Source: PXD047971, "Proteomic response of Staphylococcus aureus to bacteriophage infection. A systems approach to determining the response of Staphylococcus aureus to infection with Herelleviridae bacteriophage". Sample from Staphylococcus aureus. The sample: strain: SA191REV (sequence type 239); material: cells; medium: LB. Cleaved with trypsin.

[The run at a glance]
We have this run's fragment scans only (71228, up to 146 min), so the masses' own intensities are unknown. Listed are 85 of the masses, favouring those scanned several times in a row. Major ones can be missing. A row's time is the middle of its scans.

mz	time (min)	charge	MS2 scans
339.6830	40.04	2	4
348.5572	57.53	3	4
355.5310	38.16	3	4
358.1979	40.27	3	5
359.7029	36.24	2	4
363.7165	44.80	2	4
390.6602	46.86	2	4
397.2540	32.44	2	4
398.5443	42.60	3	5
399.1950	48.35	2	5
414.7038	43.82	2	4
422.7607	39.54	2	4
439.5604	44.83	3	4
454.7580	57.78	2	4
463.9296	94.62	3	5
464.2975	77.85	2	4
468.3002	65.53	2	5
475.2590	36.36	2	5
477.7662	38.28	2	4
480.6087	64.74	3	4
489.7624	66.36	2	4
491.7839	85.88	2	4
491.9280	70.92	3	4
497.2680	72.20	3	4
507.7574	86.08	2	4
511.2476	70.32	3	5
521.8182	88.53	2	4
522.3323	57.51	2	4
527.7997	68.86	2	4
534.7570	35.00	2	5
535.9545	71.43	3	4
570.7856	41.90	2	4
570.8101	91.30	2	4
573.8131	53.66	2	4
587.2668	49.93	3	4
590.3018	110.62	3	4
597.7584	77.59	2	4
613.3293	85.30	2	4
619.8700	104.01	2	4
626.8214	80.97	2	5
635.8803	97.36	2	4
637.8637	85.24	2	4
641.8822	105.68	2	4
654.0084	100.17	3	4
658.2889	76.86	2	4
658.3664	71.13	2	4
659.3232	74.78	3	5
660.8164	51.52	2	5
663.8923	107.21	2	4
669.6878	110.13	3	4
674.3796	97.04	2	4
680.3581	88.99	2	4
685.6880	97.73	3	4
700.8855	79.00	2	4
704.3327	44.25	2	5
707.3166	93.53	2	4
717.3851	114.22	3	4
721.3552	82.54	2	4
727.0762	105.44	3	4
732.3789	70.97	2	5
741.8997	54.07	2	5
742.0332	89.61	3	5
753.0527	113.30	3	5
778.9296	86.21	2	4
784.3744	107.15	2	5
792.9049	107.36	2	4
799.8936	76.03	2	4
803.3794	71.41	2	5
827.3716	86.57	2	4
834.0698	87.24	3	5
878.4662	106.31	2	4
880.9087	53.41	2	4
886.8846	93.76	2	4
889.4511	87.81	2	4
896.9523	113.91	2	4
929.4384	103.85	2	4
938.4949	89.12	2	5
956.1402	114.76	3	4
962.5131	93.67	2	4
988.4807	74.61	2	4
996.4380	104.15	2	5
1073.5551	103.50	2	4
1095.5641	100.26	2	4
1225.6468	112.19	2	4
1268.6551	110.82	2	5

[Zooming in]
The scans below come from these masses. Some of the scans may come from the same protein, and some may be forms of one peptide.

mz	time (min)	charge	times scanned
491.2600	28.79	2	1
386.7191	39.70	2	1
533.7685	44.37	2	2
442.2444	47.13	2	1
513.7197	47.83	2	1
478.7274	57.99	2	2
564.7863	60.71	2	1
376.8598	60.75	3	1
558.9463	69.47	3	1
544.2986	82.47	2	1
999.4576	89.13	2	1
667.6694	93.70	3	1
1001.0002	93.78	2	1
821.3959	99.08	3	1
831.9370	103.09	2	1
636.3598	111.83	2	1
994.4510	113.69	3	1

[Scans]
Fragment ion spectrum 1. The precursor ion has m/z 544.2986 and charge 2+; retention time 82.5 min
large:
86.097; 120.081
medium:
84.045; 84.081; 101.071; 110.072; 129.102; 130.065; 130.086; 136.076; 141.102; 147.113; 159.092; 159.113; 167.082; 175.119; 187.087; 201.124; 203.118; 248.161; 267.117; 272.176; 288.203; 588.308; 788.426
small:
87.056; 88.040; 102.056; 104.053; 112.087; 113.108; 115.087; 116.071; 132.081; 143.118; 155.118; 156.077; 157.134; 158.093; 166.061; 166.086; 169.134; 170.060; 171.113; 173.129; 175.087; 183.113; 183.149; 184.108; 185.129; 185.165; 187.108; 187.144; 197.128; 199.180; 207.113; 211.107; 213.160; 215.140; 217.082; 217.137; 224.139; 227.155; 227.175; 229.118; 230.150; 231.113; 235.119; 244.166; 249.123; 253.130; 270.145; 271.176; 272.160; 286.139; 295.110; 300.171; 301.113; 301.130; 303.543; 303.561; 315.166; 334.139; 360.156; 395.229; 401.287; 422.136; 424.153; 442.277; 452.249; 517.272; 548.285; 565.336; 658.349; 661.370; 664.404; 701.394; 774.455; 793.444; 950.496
Fragment assignments: 175.12 is y1, 288.20 is y2, 517.27 is y4, 588.31 is y5, 701.39 is y6, 788.43 is y7, 300.17 is b2, 158.09 is y1-NH3, 271.18 is y2-NH3, 272.18 is a2, 272.16 is int(SIA), 301.11 is int(AND), 86.10 is Imm-L/I, 87.06 is Imm-N, 88.04 is Imm-D, 112.09 is Imm-R-NH3, 159.09 is Imm-W
Sequence: LWSIANDLR (0.85)
Looks chimeric with: SVQLIMEIR, 2+, precursor 544.81. Ions: 187.11 is b2, 315.17 is b3, 548.29 is y4, 661.37 is y5, 774.46 is y6

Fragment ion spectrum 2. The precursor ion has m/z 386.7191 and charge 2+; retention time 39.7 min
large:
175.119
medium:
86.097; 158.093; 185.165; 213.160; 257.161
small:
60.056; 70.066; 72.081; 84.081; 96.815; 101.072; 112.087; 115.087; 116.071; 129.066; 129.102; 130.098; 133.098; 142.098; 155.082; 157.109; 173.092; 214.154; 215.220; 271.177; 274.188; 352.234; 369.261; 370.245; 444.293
Fragment assignments: 175.12 is y1, 444.29 is y4, 129.07 is b2, 157.11 is y1-H2O, 158.09 is y1-NH3, 271.18 is y2-NH3, 369.26 is y3-H2O, 370.25 is y3-NH3, 101.07 is a2, 185.17 is int(VI-CO), 213.16 is int(VI), 72.08 is Imm-V, 86.10 is Imm-L/I, 112.09 is Imm-R-NH3
Sequence: GAAEGVIR (0.30)

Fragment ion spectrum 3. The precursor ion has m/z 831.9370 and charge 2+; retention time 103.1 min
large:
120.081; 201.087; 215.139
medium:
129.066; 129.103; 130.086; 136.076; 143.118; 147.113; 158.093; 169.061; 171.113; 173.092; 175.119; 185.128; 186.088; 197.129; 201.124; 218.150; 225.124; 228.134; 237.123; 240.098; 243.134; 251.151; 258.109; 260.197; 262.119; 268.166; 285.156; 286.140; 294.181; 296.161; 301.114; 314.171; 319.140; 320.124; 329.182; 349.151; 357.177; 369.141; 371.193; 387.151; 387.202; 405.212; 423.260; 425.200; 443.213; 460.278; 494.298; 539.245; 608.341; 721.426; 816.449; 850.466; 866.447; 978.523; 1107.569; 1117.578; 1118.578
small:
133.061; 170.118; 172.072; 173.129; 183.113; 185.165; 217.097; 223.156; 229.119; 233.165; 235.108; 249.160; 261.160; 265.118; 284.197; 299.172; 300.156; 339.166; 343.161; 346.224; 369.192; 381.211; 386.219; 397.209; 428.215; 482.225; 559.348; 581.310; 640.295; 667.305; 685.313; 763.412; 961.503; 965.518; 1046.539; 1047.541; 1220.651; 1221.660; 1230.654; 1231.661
Fragment assignments: 147.11 is y1, 260.20 is y2, 423.26 is y3, 494.30 is y4, 608.34 is y5, 721.43 is y6, 850.47 is y7, 978.52 is y8, 1107.57 is y9, 1220.65 is y10, 243.13 is b2, 314.17 is b3, 443.21 is b4, 129.10 is y1-H2O, 130.09 is y1-NH3, 961.50 is y8-NH3, 225.12 is b2-H2O, 296.16 is b3-H2O, 425.20 is b4-H2O, 215.14 is a2, 299.17 is int(INA), 339.17 is int(EIN-H2O), 349.15 is int(NAY), 357.18 is int(EIN), 369.14 is int(EQE-H2O), 371.19 is int(IEQ), 387.15 is int(EQE), 428.22 is int(EINA), 136.08 is Imm-Y, 1221.66 is y10 iso1
Sequence: EIAEIEQEINAYLK (0.99)
Looks chimeric with: FNGILATEGAEVLEAK, 2+, precursor 831.44. Ions: 218.15 is y2, 262.12 is b2, 319.14 is b3, 460.28 is y4, 559.35 is y5, 816.45 is y8, 1046.54 is y10, 1117.58 is y11, 1230.65 is y12

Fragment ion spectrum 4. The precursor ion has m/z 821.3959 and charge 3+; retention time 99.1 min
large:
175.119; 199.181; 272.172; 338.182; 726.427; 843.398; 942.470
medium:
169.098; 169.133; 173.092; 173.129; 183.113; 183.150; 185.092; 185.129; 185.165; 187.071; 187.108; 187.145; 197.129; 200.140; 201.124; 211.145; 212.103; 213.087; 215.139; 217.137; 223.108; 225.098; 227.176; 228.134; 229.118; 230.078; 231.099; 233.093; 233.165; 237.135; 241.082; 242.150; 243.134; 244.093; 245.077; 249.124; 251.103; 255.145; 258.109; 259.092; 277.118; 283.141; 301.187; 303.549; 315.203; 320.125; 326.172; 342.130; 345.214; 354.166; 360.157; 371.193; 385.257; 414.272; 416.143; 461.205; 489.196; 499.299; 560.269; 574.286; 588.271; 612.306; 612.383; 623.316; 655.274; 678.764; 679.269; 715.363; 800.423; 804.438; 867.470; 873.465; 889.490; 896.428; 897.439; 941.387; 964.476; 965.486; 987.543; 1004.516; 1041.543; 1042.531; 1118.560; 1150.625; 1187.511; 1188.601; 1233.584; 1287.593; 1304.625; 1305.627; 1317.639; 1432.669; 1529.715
Fragment assignments: 175.12 is y1, 272.17 is y2, 385.26 is y3, 499.30 is y4, 612.38 is y5, 726.43 is y6, 889.49 is y7, 1004.52 is y8, 1118.56 is y9, 1233.58 is y10, 1304.63 is y11, 251.10 is b2, 255.15 is y2-NH3, 1287.59 is y11-NH3, 1529.72 is y13-NH3, 233.09 is b2-H2O, 655.27 is b6-H2O, 223.11 is a2, 371.19 is int(LQE), 416.14 is int(ADND), 1305.63 is y11 iso1
Sequence: YSYSATLQEIADNDYNLNIPR with an M+2 precursor (0.98)

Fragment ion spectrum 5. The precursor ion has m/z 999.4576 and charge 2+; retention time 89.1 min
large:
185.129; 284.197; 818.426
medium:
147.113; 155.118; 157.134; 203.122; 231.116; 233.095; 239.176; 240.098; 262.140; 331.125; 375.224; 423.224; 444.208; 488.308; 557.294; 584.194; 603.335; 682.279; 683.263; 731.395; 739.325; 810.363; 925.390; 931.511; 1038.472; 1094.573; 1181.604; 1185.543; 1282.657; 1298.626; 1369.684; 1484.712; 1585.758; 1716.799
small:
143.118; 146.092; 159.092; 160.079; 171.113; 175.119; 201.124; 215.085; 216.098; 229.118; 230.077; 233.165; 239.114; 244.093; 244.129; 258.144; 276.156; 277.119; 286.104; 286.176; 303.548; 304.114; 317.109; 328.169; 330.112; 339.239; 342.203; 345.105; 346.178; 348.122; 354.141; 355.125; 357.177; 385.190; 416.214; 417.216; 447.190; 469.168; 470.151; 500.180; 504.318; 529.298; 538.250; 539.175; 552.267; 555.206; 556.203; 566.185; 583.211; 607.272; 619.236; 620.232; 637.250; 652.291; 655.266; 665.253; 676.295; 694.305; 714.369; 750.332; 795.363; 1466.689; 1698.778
Fragment assignments: 147.11 is y1, 276.16 is y2, 423.22 is y3, 538.25 is y4, 652.29 is y5, 739.33 is y6, 810.36 is y7, 925.39 is y8, 1038.47 is y9, 1185.54 is y10, 1298.63 is y11, 258.14 is y2-H2O, 239.11 is b2-H2O, 240.10 is b2-NH3, 354.14 is b3-H2O, 355.13 is b3-NH3, 469.17 is b4-H2O, 470.15 is b4-NH3, 583.21 is b5-H2O, 584.19 is b5-NH3, 682.28 is b6-H2O, 683.26 is b6-NH3, 795.36 is b7-H2O, 317.11 is int(SND), 345.11 is int(DDN)
Sequence: QQDDNVLFIDASNDFEK (0.99)

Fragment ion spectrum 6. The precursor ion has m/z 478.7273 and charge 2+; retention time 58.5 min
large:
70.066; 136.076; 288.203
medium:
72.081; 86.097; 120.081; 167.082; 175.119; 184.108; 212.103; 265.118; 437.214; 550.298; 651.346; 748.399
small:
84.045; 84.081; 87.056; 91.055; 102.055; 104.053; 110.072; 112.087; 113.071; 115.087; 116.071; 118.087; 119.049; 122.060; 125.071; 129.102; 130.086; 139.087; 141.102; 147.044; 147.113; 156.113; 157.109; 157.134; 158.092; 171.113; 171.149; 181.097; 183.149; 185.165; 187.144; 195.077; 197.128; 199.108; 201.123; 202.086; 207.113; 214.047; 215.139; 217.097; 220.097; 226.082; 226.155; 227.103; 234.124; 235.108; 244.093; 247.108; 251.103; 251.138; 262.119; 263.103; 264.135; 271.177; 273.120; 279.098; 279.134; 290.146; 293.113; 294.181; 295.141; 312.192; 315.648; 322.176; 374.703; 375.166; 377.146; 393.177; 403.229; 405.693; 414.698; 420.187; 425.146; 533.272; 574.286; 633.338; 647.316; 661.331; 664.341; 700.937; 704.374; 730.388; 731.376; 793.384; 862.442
Fragment assignments: 175.12 is y1, 288.20 is y2, 403.23 is y3, 550.30 is y4, 664.34 is y5, 793.38 is y6, 293.11 is b2, 157.11 is y1-H2O, 158.09 is y1-NH3, 271.18 is y2-NH3, 533.27 is y4-NH3, 647.32 is y5-NH3, 265.12 is a2, 377.15 is int(NFD), 84.05 is Imm-E-H2O, 86.10 is Imm-L/I, 87.06 is Imm-N, 102.06 is Imm-E, 112.09 is Imm-R-NH3, 120.08 is Imm-F, 136.08 is Imm-Y
Sequence: YENFDIR (0.99)

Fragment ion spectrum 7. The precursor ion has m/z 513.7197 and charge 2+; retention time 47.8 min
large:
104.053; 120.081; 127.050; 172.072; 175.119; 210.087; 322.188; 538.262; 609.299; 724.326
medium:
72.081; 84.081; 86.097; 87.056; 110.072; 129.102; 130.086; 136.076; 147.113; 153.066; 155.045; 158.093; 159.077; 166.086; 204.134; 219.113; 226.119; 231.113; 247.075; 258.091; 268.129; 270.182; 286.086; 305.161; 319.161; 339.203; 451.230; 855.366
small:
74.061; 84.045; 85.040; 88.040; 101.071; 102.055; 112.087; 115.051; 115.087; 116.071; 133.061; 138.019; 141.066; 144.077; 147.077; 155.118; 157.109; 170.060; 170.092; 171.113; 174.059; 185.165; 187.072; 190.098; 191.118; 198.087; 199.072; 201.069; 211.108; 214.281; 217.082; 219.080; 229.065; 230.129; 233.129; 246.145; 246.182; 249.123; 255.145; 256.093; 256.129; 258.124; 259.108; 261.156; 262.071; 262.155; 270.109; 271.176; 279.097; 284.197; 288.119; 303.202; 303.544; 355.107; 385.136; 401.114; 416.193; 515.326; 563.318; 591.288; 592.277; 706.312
Fragment assignments: 175.12 is y1, 322.19 is y2, 451.23 is y3, 538.26 is y4, 609.30 is y5, 724.33 is y6, 855.37 is y7, 172.07 is b2, 157.11 is y1-H2O, 158.09 is y1-NH3, 305.16 is y2-NH3, 591.29 is y5-H2O, 592.28 is y5-NH3, 706.31 is y6-H2O, 155.05 is b2-NH3, 286.09 is b3-NH3, 401.11 is b4-NH3, 144.08 is a2, 141.07 is int(AS-H2O), 159.08 is int(AS), 187.07 is int(DA), 199.07 is int(SE-H2O), 217.08 is int(SE), 219.08 is int(MD-CO), 247.08 is int(MD), 270.11 is int(ASE-H2O), 288.12 is int(ASE), 84.05 is Imm-E-H2O, 87.06 is Imm-N, 88.04 is Imm-D, 102.06 is Imm-E, 104.05 is Imm-M, 112.09 is Imm-R-NH3, 120.08 is Imm-F
Sequence: GNMDASEFR (0.99)

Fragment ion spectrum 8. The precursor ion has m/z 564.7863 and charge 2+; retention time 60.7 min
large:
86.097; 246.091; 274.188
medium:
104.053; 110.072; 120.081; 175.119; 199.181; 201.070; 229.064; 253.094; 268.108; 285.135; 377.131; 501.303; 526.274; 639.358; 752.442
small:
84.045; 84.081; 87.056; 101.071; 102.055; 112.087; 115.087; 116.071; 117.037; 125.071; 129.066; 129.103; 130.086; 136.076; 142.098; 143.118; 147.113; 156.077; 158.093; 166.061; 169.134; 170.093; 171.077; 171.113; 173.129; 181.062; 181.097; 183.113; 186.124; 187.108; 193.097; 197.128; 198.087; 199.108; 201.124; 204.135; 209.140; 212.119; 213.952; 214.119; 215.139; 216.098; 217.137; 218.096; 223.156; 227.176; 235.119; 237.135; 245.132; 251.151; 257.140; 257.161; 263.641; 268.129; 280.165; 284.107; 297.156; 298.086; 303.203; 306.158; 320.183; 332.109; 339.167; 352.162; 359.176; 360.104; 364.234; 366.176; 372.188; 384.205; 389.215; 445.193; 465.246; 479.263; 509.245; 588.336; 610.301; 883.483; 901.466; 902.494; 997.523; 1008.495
Fragment assignments: 175.12 is y1, 274.19 is y2, 389.22 is y3, 526.27 is y4, 263.64 is y4^2, 639.36 is y5, 320.18 is y5^2, 752.44 is y6, 883.48 is y7, 997.52 is y8, 246.09 is b2, 377.13 is b3, 158.09 is y1-NH3, 257.16 is y2-NH3, 372.19 is y3-NH3, 509.25 is y4-NH3, 229.06 is b2-NH3, 360.10 is b3-NH3, 218.10 is a2, 199.18 is int(LL-CO), 217.14 is int(ML-CO), 223.16 is int(LH-CO), 227.18 is int(LL), 245.13 is int(ML), 251.15 is int(LH), 253.09 is int(HD), 352.16 is int(HDV), 359.18 is int(NML), 364.23 is int(LLH), 366.18 is int(LHD), 465.25 is int(LHDV), 479.26 is int(LLHD), 86.10 is Imm-L/I, 87.06 is Imm-N, 104.05 is Imm-M, 110.07 is Imm-H, 112.09 is Imm-R-NH3
Sequence: MNMLLHDVR (0.99)

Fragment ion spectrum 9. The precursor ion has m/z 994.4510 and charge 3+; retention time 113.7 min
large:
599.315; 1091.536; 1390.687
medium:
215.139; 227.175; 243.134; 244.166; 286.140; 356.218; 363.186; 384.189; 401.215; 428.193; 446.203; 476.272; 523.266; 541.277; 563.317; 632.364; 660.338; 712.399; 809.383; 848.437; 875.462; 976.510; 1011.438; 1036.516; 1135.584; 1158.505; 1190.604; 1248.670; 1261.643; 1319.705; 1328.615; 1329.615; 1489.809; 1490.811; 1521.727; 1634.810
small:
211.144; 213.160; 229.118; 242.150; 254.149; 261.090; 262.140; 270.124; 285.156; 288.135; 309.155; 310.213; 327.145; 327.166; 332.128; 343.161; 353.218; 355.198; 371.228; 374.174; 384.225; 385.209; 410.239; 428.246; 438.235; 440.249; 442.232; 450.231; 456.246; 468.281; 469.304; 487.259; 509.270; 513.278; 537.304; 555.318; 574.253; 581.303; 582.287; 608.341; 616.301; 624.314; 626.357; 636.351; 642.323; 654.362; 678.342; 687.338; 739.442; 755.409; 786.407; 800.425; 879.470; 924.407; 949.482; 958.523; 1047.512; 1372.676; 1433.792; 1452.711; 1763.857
Fragment assignments: 450.23 is y4, 563.32 is y5, 678.34 is y6, 809.38 is y7, 924.41 is y8, 1011.44 is y9, 1158.51 is y10, 1328.62 is y12, 229.12 is b2, 1329.62 is y12 iso1
Sequence: VETSTLGEESENDFIGLFSDMDLSSTR with an M+2 precursor (0.60) or VETSTLGEESEN(deam)DFIGLFSDMDLSSTR with an M+1 precursor (0.30)

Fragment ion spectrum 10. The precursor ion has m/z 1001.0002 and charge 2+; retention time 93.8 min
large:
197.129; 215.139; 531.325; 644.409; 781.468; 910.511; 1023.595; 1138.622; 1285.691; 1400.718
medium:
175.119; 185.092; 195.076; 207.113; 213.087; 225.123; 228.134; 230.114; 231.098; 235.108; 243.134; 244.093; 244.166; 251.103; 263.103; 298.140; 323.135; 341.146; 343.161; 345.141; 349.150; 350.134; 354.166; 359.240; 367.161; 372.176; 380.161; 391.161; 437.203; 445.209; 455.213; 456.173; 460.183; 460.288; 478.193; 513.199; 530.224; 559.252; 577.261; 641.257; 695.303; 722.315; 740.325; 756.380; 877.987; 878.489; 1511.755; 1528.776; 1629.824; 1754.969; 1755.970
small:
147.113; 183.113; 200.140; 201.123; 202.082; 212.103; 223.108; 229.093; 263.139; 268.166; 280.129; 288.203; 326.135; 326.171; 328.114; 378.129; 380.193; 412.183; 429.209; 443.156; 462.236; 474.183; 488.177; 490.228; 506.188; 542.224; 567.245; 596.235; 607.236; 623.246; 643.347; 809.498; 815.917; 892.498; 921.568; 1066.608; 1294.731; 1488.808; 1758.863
Fragment assignments: 175.12 is y1, 288.20 is y2, 359.24 is y3, 460.29 is y4, 531.33 is y5, 644.41 is y6, 781.47 is y7, 910.51 is y8, 1023.60 is y9, 1138.62 is y10, 1285.69 is y11, 643.35 is y11^2, 1400.72 is y12, 1528.78 is y13, 1629.82 is y14, 1758.86 is y15, 243.13 is b2, 372.18 is b3, 892.50 is y8-H2O, 1511.76 is y13-NH3, 756.38 is y13-NH3^2, 225.12 is b2-H2O, 354.17 is b3-H2O, 455.21 is b4-H2O, 215.14 is a2, 212.10 is int(TQ-H2O), 213.09 is int(ET-H2O), 230.11 is int(TQ), 231.10 is int(ET), 235.11 is int(DF-CO), 244.09 is int(QD), 263.10 is int(DF), 345.14 is int(TQD), 378.13 is int(DFD), 380.19 is int(IEH), 391.16 is int(QDF), 474.18 is int(ETQD), 506.19 is int(QDFD)
Sequence: EIETQDFDIEHLATAIR (0.99)

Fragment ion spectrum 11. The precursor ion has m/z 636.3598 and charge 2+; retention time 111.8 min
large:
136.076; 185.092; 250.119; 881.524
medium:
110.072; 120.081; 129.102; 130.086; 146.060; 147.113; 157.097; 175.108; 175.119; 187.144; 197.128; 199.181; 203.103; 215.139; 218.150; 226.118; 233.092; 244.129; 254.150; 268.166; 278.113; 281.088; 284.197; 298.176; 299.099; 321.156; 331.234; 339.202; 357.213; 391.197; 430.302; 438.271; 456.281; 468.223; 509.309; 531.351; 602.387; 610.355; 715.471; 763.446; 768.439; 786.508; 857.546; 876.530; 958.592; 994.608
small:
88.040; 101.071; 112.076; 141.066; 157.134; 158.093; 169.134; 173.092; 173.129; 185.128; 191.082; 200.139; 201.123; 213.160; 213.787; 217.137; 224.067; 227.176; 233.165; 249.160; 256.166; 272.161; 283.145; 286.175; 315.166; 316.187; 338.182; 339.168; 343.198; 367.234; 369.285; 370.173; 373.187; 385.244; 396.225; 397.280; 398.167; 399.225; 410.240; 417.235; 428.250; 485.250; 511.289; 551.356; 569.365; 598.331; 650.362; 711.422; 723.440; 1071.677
Fragment assignments: 175.12 is y1, 338.18 is y2, 485.25 is y3, 598.33 is y4, 711.42 is y5, 768.44 is y6, 881.52 is y7, 994.61 is y8, 278.11 is b2, 391.20 is b3, 158.09 is y1-NH3, 321.16 is y2-NH3, 468.22 is y3-NH3, 373.19 is b3-H2O, 250.12 is a2, 284.20 is int(ILG), 397.28 is int(ILGL), 120.08 is Imm-F, 136.08 is Imm-Y
Sequence: NYILGLIFYR (0.99)

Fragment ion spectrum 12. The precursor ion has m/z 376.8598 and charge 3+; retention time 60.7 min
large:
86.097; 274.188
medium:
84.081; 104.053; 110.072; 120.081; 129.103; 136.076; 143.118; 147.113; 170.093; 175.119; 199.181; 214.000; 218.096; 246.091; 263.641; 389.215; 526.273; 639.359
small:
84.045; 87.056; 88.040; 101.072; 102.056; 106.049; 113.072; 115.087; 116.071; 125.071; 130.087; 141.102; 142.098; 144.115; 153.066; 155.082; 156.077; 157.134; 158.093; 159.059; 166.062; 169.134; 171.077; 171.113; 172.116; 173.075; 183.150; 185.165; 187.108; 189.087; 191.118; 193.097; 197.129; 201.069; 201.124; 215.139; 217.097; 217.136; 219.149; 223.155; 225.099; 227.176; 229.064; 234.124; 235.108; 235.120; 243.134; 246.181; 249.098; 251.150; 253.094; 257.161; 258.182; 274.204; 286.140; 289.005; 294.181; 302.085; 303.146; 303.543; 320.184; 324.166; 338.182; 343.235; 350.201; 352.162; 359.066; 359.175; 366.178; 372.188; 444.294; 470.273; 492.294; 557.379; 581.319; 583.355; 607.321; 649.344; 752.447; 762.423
Same neutral mass as scan 8, in a different charge state and at about the same time. Recurring here: that scan's y1, y2, y3, y4, y4^2, y5, y5^2 and y6.
Fragment assignments: 175.12 is y1, 274.19 is y2, 389.22 is y3, 526.27 is y4, 263.64 is y4^2, 639.36 is y5, 320.18 is y5^2, 752.45 is y6, 246.09 is b2, 158.09 is y1-NH3, 257.16 is y2-NH3, 372.19 is y3-NH3, 229.06 is b2-NH3, 218.10 is a2, 199.18 is int(LL-CO), 223.16 is int(LH-CO), 225.10 is int(HD-CO), 227.18 is int(LL), 251.15 is int(LH), 253.09 is int(HD), 352.16 is int(HDV), 359.18 is int(NML), 366.18 is int(LHD), 86.10 is Imm-L/I, 87.06 is Imm-N, 88.04 is Imm-D, 104.05 is Imm-M, 110.07 is Imm-H
Sequence: MNMLLHDVR (0.99)

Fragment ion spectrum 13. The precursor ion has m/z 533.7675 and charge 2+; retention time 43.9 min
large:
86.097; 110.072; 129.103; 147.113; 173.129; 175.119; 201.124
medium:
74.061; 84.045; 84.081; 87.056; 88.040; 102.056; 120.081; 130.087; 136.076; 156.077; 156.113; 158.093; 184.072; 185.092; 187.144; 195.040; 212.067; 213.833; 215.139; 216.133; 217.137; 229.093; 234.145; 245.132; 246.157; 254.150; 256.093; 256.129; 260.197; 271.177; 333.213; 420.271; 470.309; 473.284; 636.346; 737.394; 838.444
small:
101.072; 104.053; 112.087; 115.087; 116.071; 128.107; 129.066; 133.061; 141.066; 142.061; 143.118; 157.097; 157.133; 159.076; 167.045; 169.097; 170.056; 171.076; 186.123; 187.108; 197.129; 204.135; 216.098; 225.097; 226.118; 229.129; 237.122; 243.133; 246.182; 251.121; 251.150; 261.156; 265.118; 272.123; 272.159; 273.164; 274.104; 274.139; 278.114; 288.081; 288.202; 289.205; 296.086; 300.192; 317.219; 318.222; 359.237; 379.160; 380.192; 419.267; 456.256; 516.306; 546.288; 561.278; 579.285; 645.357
Fragment assignments: 175.12 is y1, 246.16 is y2, 359.24 is y3, 473.28 is y4, 636.35 is y5, 737.39 is y6, 838.44 is y7, 229.09 is b2, 158.09 is y1-NH3, 229.13 is y2-NH3, 456.26 is y4-NH3, 212.07 is b2-NH3, 87.06 is a1, 379.16 is int(TYN), 74.06 is Imm-T, 86.10 is Imm-L/I, 112.09 is Imm-R-NH3, 136.08 is Imm-Y
Sequence: NNTTYNLAR (0.99)

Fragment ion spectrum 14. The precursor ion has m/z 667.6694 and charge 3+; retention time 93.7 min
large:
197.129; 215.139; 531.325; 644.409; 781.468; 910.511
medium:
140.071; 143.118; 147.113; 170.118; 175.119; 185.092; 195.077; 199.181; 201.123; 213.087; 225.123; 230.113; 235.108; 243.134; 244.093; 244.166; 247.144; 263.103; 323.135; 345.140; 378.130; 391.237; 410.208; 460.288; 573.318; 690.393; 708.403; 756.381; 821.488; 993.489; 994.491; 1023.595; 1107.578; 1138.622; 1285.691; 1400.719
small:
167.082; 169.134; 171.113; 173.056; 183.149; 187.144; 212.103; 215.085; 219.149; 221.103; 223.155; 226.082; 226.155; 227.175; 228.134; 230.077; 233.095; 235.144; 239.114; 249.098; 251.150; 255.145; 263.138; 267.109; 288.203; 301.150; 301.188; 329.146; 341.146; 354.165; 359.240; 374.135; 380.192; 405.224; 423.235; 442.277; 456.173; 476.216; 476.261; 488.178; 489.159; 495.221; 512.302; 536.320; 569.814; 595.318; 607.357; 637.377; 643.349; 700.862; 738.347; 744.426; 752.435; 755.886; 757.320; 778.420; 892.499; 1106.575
The same neutral mass as scan 10, in a different charge state and at about the same time. Recurring here: that scan's y6, y7, y8, y9, y10, y11, y11^2 and y12.
Fragment assignments: 175.12 is y1, 288.20 is y2, 359.24 is y3, 460.29 is y4, 531.33 is y5, 644.41 is y6, 781.47 is y7, 391.24 is y7^2, 910.51 is y8, 1023.60 is y9, 512.30 is y9^2, 1138.62 is y10, 569.81 is y10^2, 1285.69 is y11, 643.35 is y11^2, 1400.72 is y12, 700.86 is y12^2, 243.13 is b2, 442.28 is y4-H2O, 892.50 is y8-H2O, 755.89 is y13-H2O^2, 756.38 is y13-NH3^2, 225.12 is b2-H2O, 354.17 is b3-H2O, 215.14 is a2, 212.10 is int(TQ-H2O), 223.16 is int(HL-CO), 230.11 is int(TQ), 235.11 is int(DF-CO), 239.11 is int(EH-CO), 244.09 is int(QD), 249.10 is int(EH-H2O), 251.15 is int(HL), 263.10 is int(DF), 267.11 is int(EH), 345.14 is int(TQD), 378.13 is int(DFD), 380.19 is int(IEH), 423.24 is int(HLAT), 495.22 is int(DIEH)
Sequence: EIETQDFDIEHLATAIR (0.99)

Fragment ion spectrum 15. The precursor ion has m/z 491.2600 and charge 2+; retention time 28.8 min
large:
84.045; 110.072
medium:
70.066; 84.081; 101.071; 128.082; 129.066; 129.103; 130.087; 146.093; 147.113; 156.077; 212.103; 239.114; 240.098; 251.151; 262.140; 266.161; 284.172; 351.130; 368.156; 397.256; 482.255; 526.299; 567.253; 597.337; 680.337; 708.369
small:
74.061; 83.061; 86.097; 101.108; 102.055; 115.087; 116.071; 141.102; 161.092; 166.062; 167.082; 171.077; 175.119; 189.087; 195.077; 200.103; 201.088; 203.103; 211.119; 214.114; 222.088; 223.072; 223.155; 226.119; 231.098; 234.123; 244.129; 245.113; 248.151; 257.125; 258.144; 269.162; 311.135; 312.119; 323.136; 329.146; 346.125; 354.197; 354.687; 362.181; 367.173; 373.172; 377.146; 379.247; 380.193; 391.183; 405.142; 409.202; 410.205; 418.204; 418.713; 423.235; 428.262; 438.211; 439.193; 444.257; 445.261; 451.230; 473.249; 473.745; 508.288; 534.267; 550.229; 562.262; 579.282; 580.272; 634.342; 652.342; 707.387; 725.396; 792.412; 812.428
Fragment assignments: 147.11 is y1, 284.17 is y2, 397.26 is y3, 526.30 is y4, 597.34 is y5, 725.40 is y6, 257.13 is b2, 418.20 is b7^2, 129.10 is y1-H2O, 130.09 is y1-NH3, 266.16 is y2-H2O, 379.25 is y3-H2O, 508.29 is y4-H2O, 707.39 is y6-H2O, 708.37 is y6-NH3, 354.20 is y6-H2O^2, 354.69 is y6-NH3^2, 418.71 is y7-NH3^2, 239.11 is b2-H2O, 240.10 is b2-NH3, 367.17 is b3-H2O, 368.16 is b3-NH3, 438.21 is b4-H2O, 439.19 is b4-NH3, 567.25 is b5-H2O, 680.34 is b6-H2O, 409.20 is b7-H2O^2, 101.07 is a1, 482.26 is parent-H2O^2, 200.10 is int(QA), 201.09 is int(AE), 223.16 is int(LH-CO), 251.15 is int(LH), 311.14 is int(QAE-H2O), 329.15 is int(QAE), 362.18 is int(ELH-H2O), 380.19 is int(ELH), 451.23 is int(AELH), 84.05 is Imm-E-H2O, 84.08 is Imm-K-NH3, 86.10 is Imm-L/I, 101.11 is Imm-K, 102.06 is Imm-E, 110.07 is Imm-H
Sequence: QQQAELHK (0.99)

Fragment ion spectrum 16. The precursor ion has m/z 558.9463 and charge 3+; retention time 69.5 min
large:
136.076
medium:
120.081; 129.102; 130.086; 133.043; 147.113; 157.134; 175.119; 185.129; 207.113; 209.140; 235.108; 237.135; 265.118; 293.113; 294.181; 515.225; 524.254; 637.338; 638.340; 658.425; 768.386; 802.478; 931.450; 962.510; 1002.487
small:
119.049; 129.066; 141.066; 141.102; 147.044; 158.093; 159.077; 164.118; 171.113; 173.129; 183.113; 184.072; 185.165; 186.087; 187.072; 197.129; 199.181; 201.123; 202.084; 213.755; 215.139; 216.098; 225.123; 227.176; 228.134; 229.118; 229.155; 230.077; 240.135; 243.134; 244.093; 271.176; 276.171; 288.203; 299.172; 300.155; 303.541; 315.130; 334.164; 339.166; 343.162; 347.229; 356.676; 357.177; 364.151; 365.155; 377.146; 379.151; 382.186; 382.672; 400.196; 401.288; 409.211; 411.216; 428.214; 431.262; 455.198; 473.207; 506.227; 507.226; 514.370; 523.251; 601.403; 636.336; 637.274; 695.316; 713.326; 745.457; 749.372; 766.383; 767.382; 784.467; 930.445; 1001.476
Fragment assignments: 175.12 is y1, 288.20 is y2, 401.29 is y3, 514.37 is y4, 601.40 is y5, 658.43 is y6, 745.46 is y7, 802.48 is y8, 962.51 is y9, 237.14 is b2, 400.20 is b3, 515.23 is b4, 713.33 is b6, 158.09 is y1-NH3, 271.18 is y2-NH3, 784.47 is y8-H2O, 382.19 is b3-H2O, 695.32 is b6-H2O, 209.14 is a2, 184.07 is int(GSG-H2O), 202.08 is int(GSG), 133.04 is Imm-C(cam), 136.08 is Imm-Y
Sequence: HVYDPTC(cam)GSGSLLLR (0.99)

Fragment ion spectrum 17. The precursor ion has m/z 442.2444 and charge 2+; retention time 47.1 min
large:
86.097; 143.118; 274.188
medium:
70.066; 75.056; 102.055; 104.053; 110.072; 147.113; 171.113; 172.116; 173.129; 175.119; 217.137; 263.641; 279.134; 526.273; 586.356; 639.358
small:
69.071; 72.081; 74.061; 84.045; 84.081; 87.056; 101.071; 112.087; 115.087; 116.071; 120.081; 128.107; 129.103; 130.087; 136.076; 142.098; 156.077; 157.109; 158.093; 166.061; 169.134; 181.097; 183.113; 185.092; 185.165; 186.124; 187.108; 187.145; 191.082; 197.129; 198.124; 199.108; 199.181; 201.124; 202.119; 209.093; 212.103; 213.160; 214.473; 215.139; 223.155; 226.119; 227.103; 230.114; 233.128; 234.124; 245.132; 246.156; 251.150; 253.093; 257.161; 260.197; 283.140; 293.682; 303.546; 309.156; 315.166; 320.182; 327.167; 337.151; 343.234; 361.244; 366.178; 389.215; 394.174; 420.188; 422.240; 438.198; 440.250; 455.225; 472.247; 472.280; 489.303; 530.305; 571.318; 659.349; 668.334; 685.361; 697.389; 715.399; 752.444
Relative to scan 12, this peptide measures about 245.08 Da lighter. The peaks in common include scan 12's y1, y2, y3, y4, y4^2, y5, y5^2 and y6.
Fragment assignments: 175.12 is y1, 274.19 is y2, 389.22 is y3, 526.27 is y4, 263.64 is y4^2, 639.36 is y5, 320.18 is y5^2, 752.44 is y6, 245.13 is b2, 157.11 is y1-H2O, 158.09 is y1-NH3, 257.16 is y2-NH3, 217.14 is a2, 366.18 is int(LHD), 72.08 is Imm-V, 86.10 is Imm-L/I, 104.05 is Imm-M, 110.07 is Imm-H, 112.09 is Imm-R-NH3
Sequence: MLLHDVR (0.99)

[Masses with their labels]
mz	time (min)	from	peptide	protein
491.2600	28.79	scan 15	QQQAELHK	site-specific DNA-methyltransferase (adenine-specific) (A0AAN0TTH7)
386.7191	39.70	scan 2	GAAEGVIR (only a guess)	site-specific DNA-methyltransferase (adenine-specific) (A0AAN0TTH7), if the peptide is right
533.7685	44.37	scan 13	NNTTYNLAR	site-specific DNA-methyltransferase (adenine-specific) (A0AAN0TTH7)
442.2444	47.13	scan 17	MLLHDVR	site-specific DNA-methyltransferase (adenine-specific) (A0AAN0TTH7)
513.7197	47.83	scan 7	GNMDASEFR	site-specific DNA-methyltransferase (adenine-specific) (A0AAN0TTH7)
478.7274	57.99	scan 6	YENFDIR	site-specific DNA-methyltransferase (adenine-specific) (A0AAN0TTH7)
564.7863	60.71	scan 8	MNMLLHDVR	site-specific DNA-methyltransferase (adenine-specific) (A0AAN0TTH7)
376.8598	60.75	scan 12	MNMLLHDVR	site-specific DNA-methyltransferase (adenine-specific) (A0AAN0TTH7)
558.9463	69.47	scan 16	HVYDPTC(cam)GSGSLLLR	site-specific DNA-methyltransferase (adenine-specific) (A0AAN0TTH7)
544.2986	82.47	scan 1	LWSIANDLR	site-specific DNA-methyltransferase (adenine-specific) (A0AAN0TTH7)
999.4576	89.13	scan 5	QQDDNVLFIDASNDFEK	site-specific DNA-methyltransferase (adenine-specific) (A0AAN0TTH7)
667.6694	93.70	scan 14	EIETQDFDIEHLATAIR	site-specific DNA-methyltransferase (adenine-specific) (A0AAN0TTH7)
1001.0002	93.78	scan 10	EIETQDFDIEHLATAIR	site-specific DNA-methyltransferase (adenine-specific) (A0AAN0TTH7)
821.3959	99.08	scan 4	YSYSATLQEIADNDYNLNIPR with an M+2 precursor	site-specific DNA-methyltransferase (adenine-specific) (A0AAN0TTH7)
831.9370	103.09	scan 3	EIAEIEQEINAYLK	site-specific DNA-methyltransferase (adenine-specific) (A0AAN0TTH7)
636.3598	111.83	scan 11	NYILGLIFYR	site-specific DNA-methyltransferase (adenine-specific) (A0AAN0TTH7)
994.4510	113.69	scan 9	VETSTLGEESENDFIGLFSDMDLSSTR with an M+2 precursor (uncertain)	site-specific DNA-methyltransferase (adenine-specific) (A0AAN0TTH7)

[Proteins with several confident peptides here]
- Scans 1, 3, 4, 5, 6, 7, 8, 9, 10, 11, 12, 13, 14, 15, 16 and 17: 14 peptides of site-specific DNA-methyltransferase (adenine-specific) (CNH36_09665, A0AAN0TTH7). These scans cover residues 70-77, 79-106, 164-180, 182-208, 287-301, 317-341, 468-484, 512-532 and 558-571 of its 579 residues. Scan 2 may belong here too.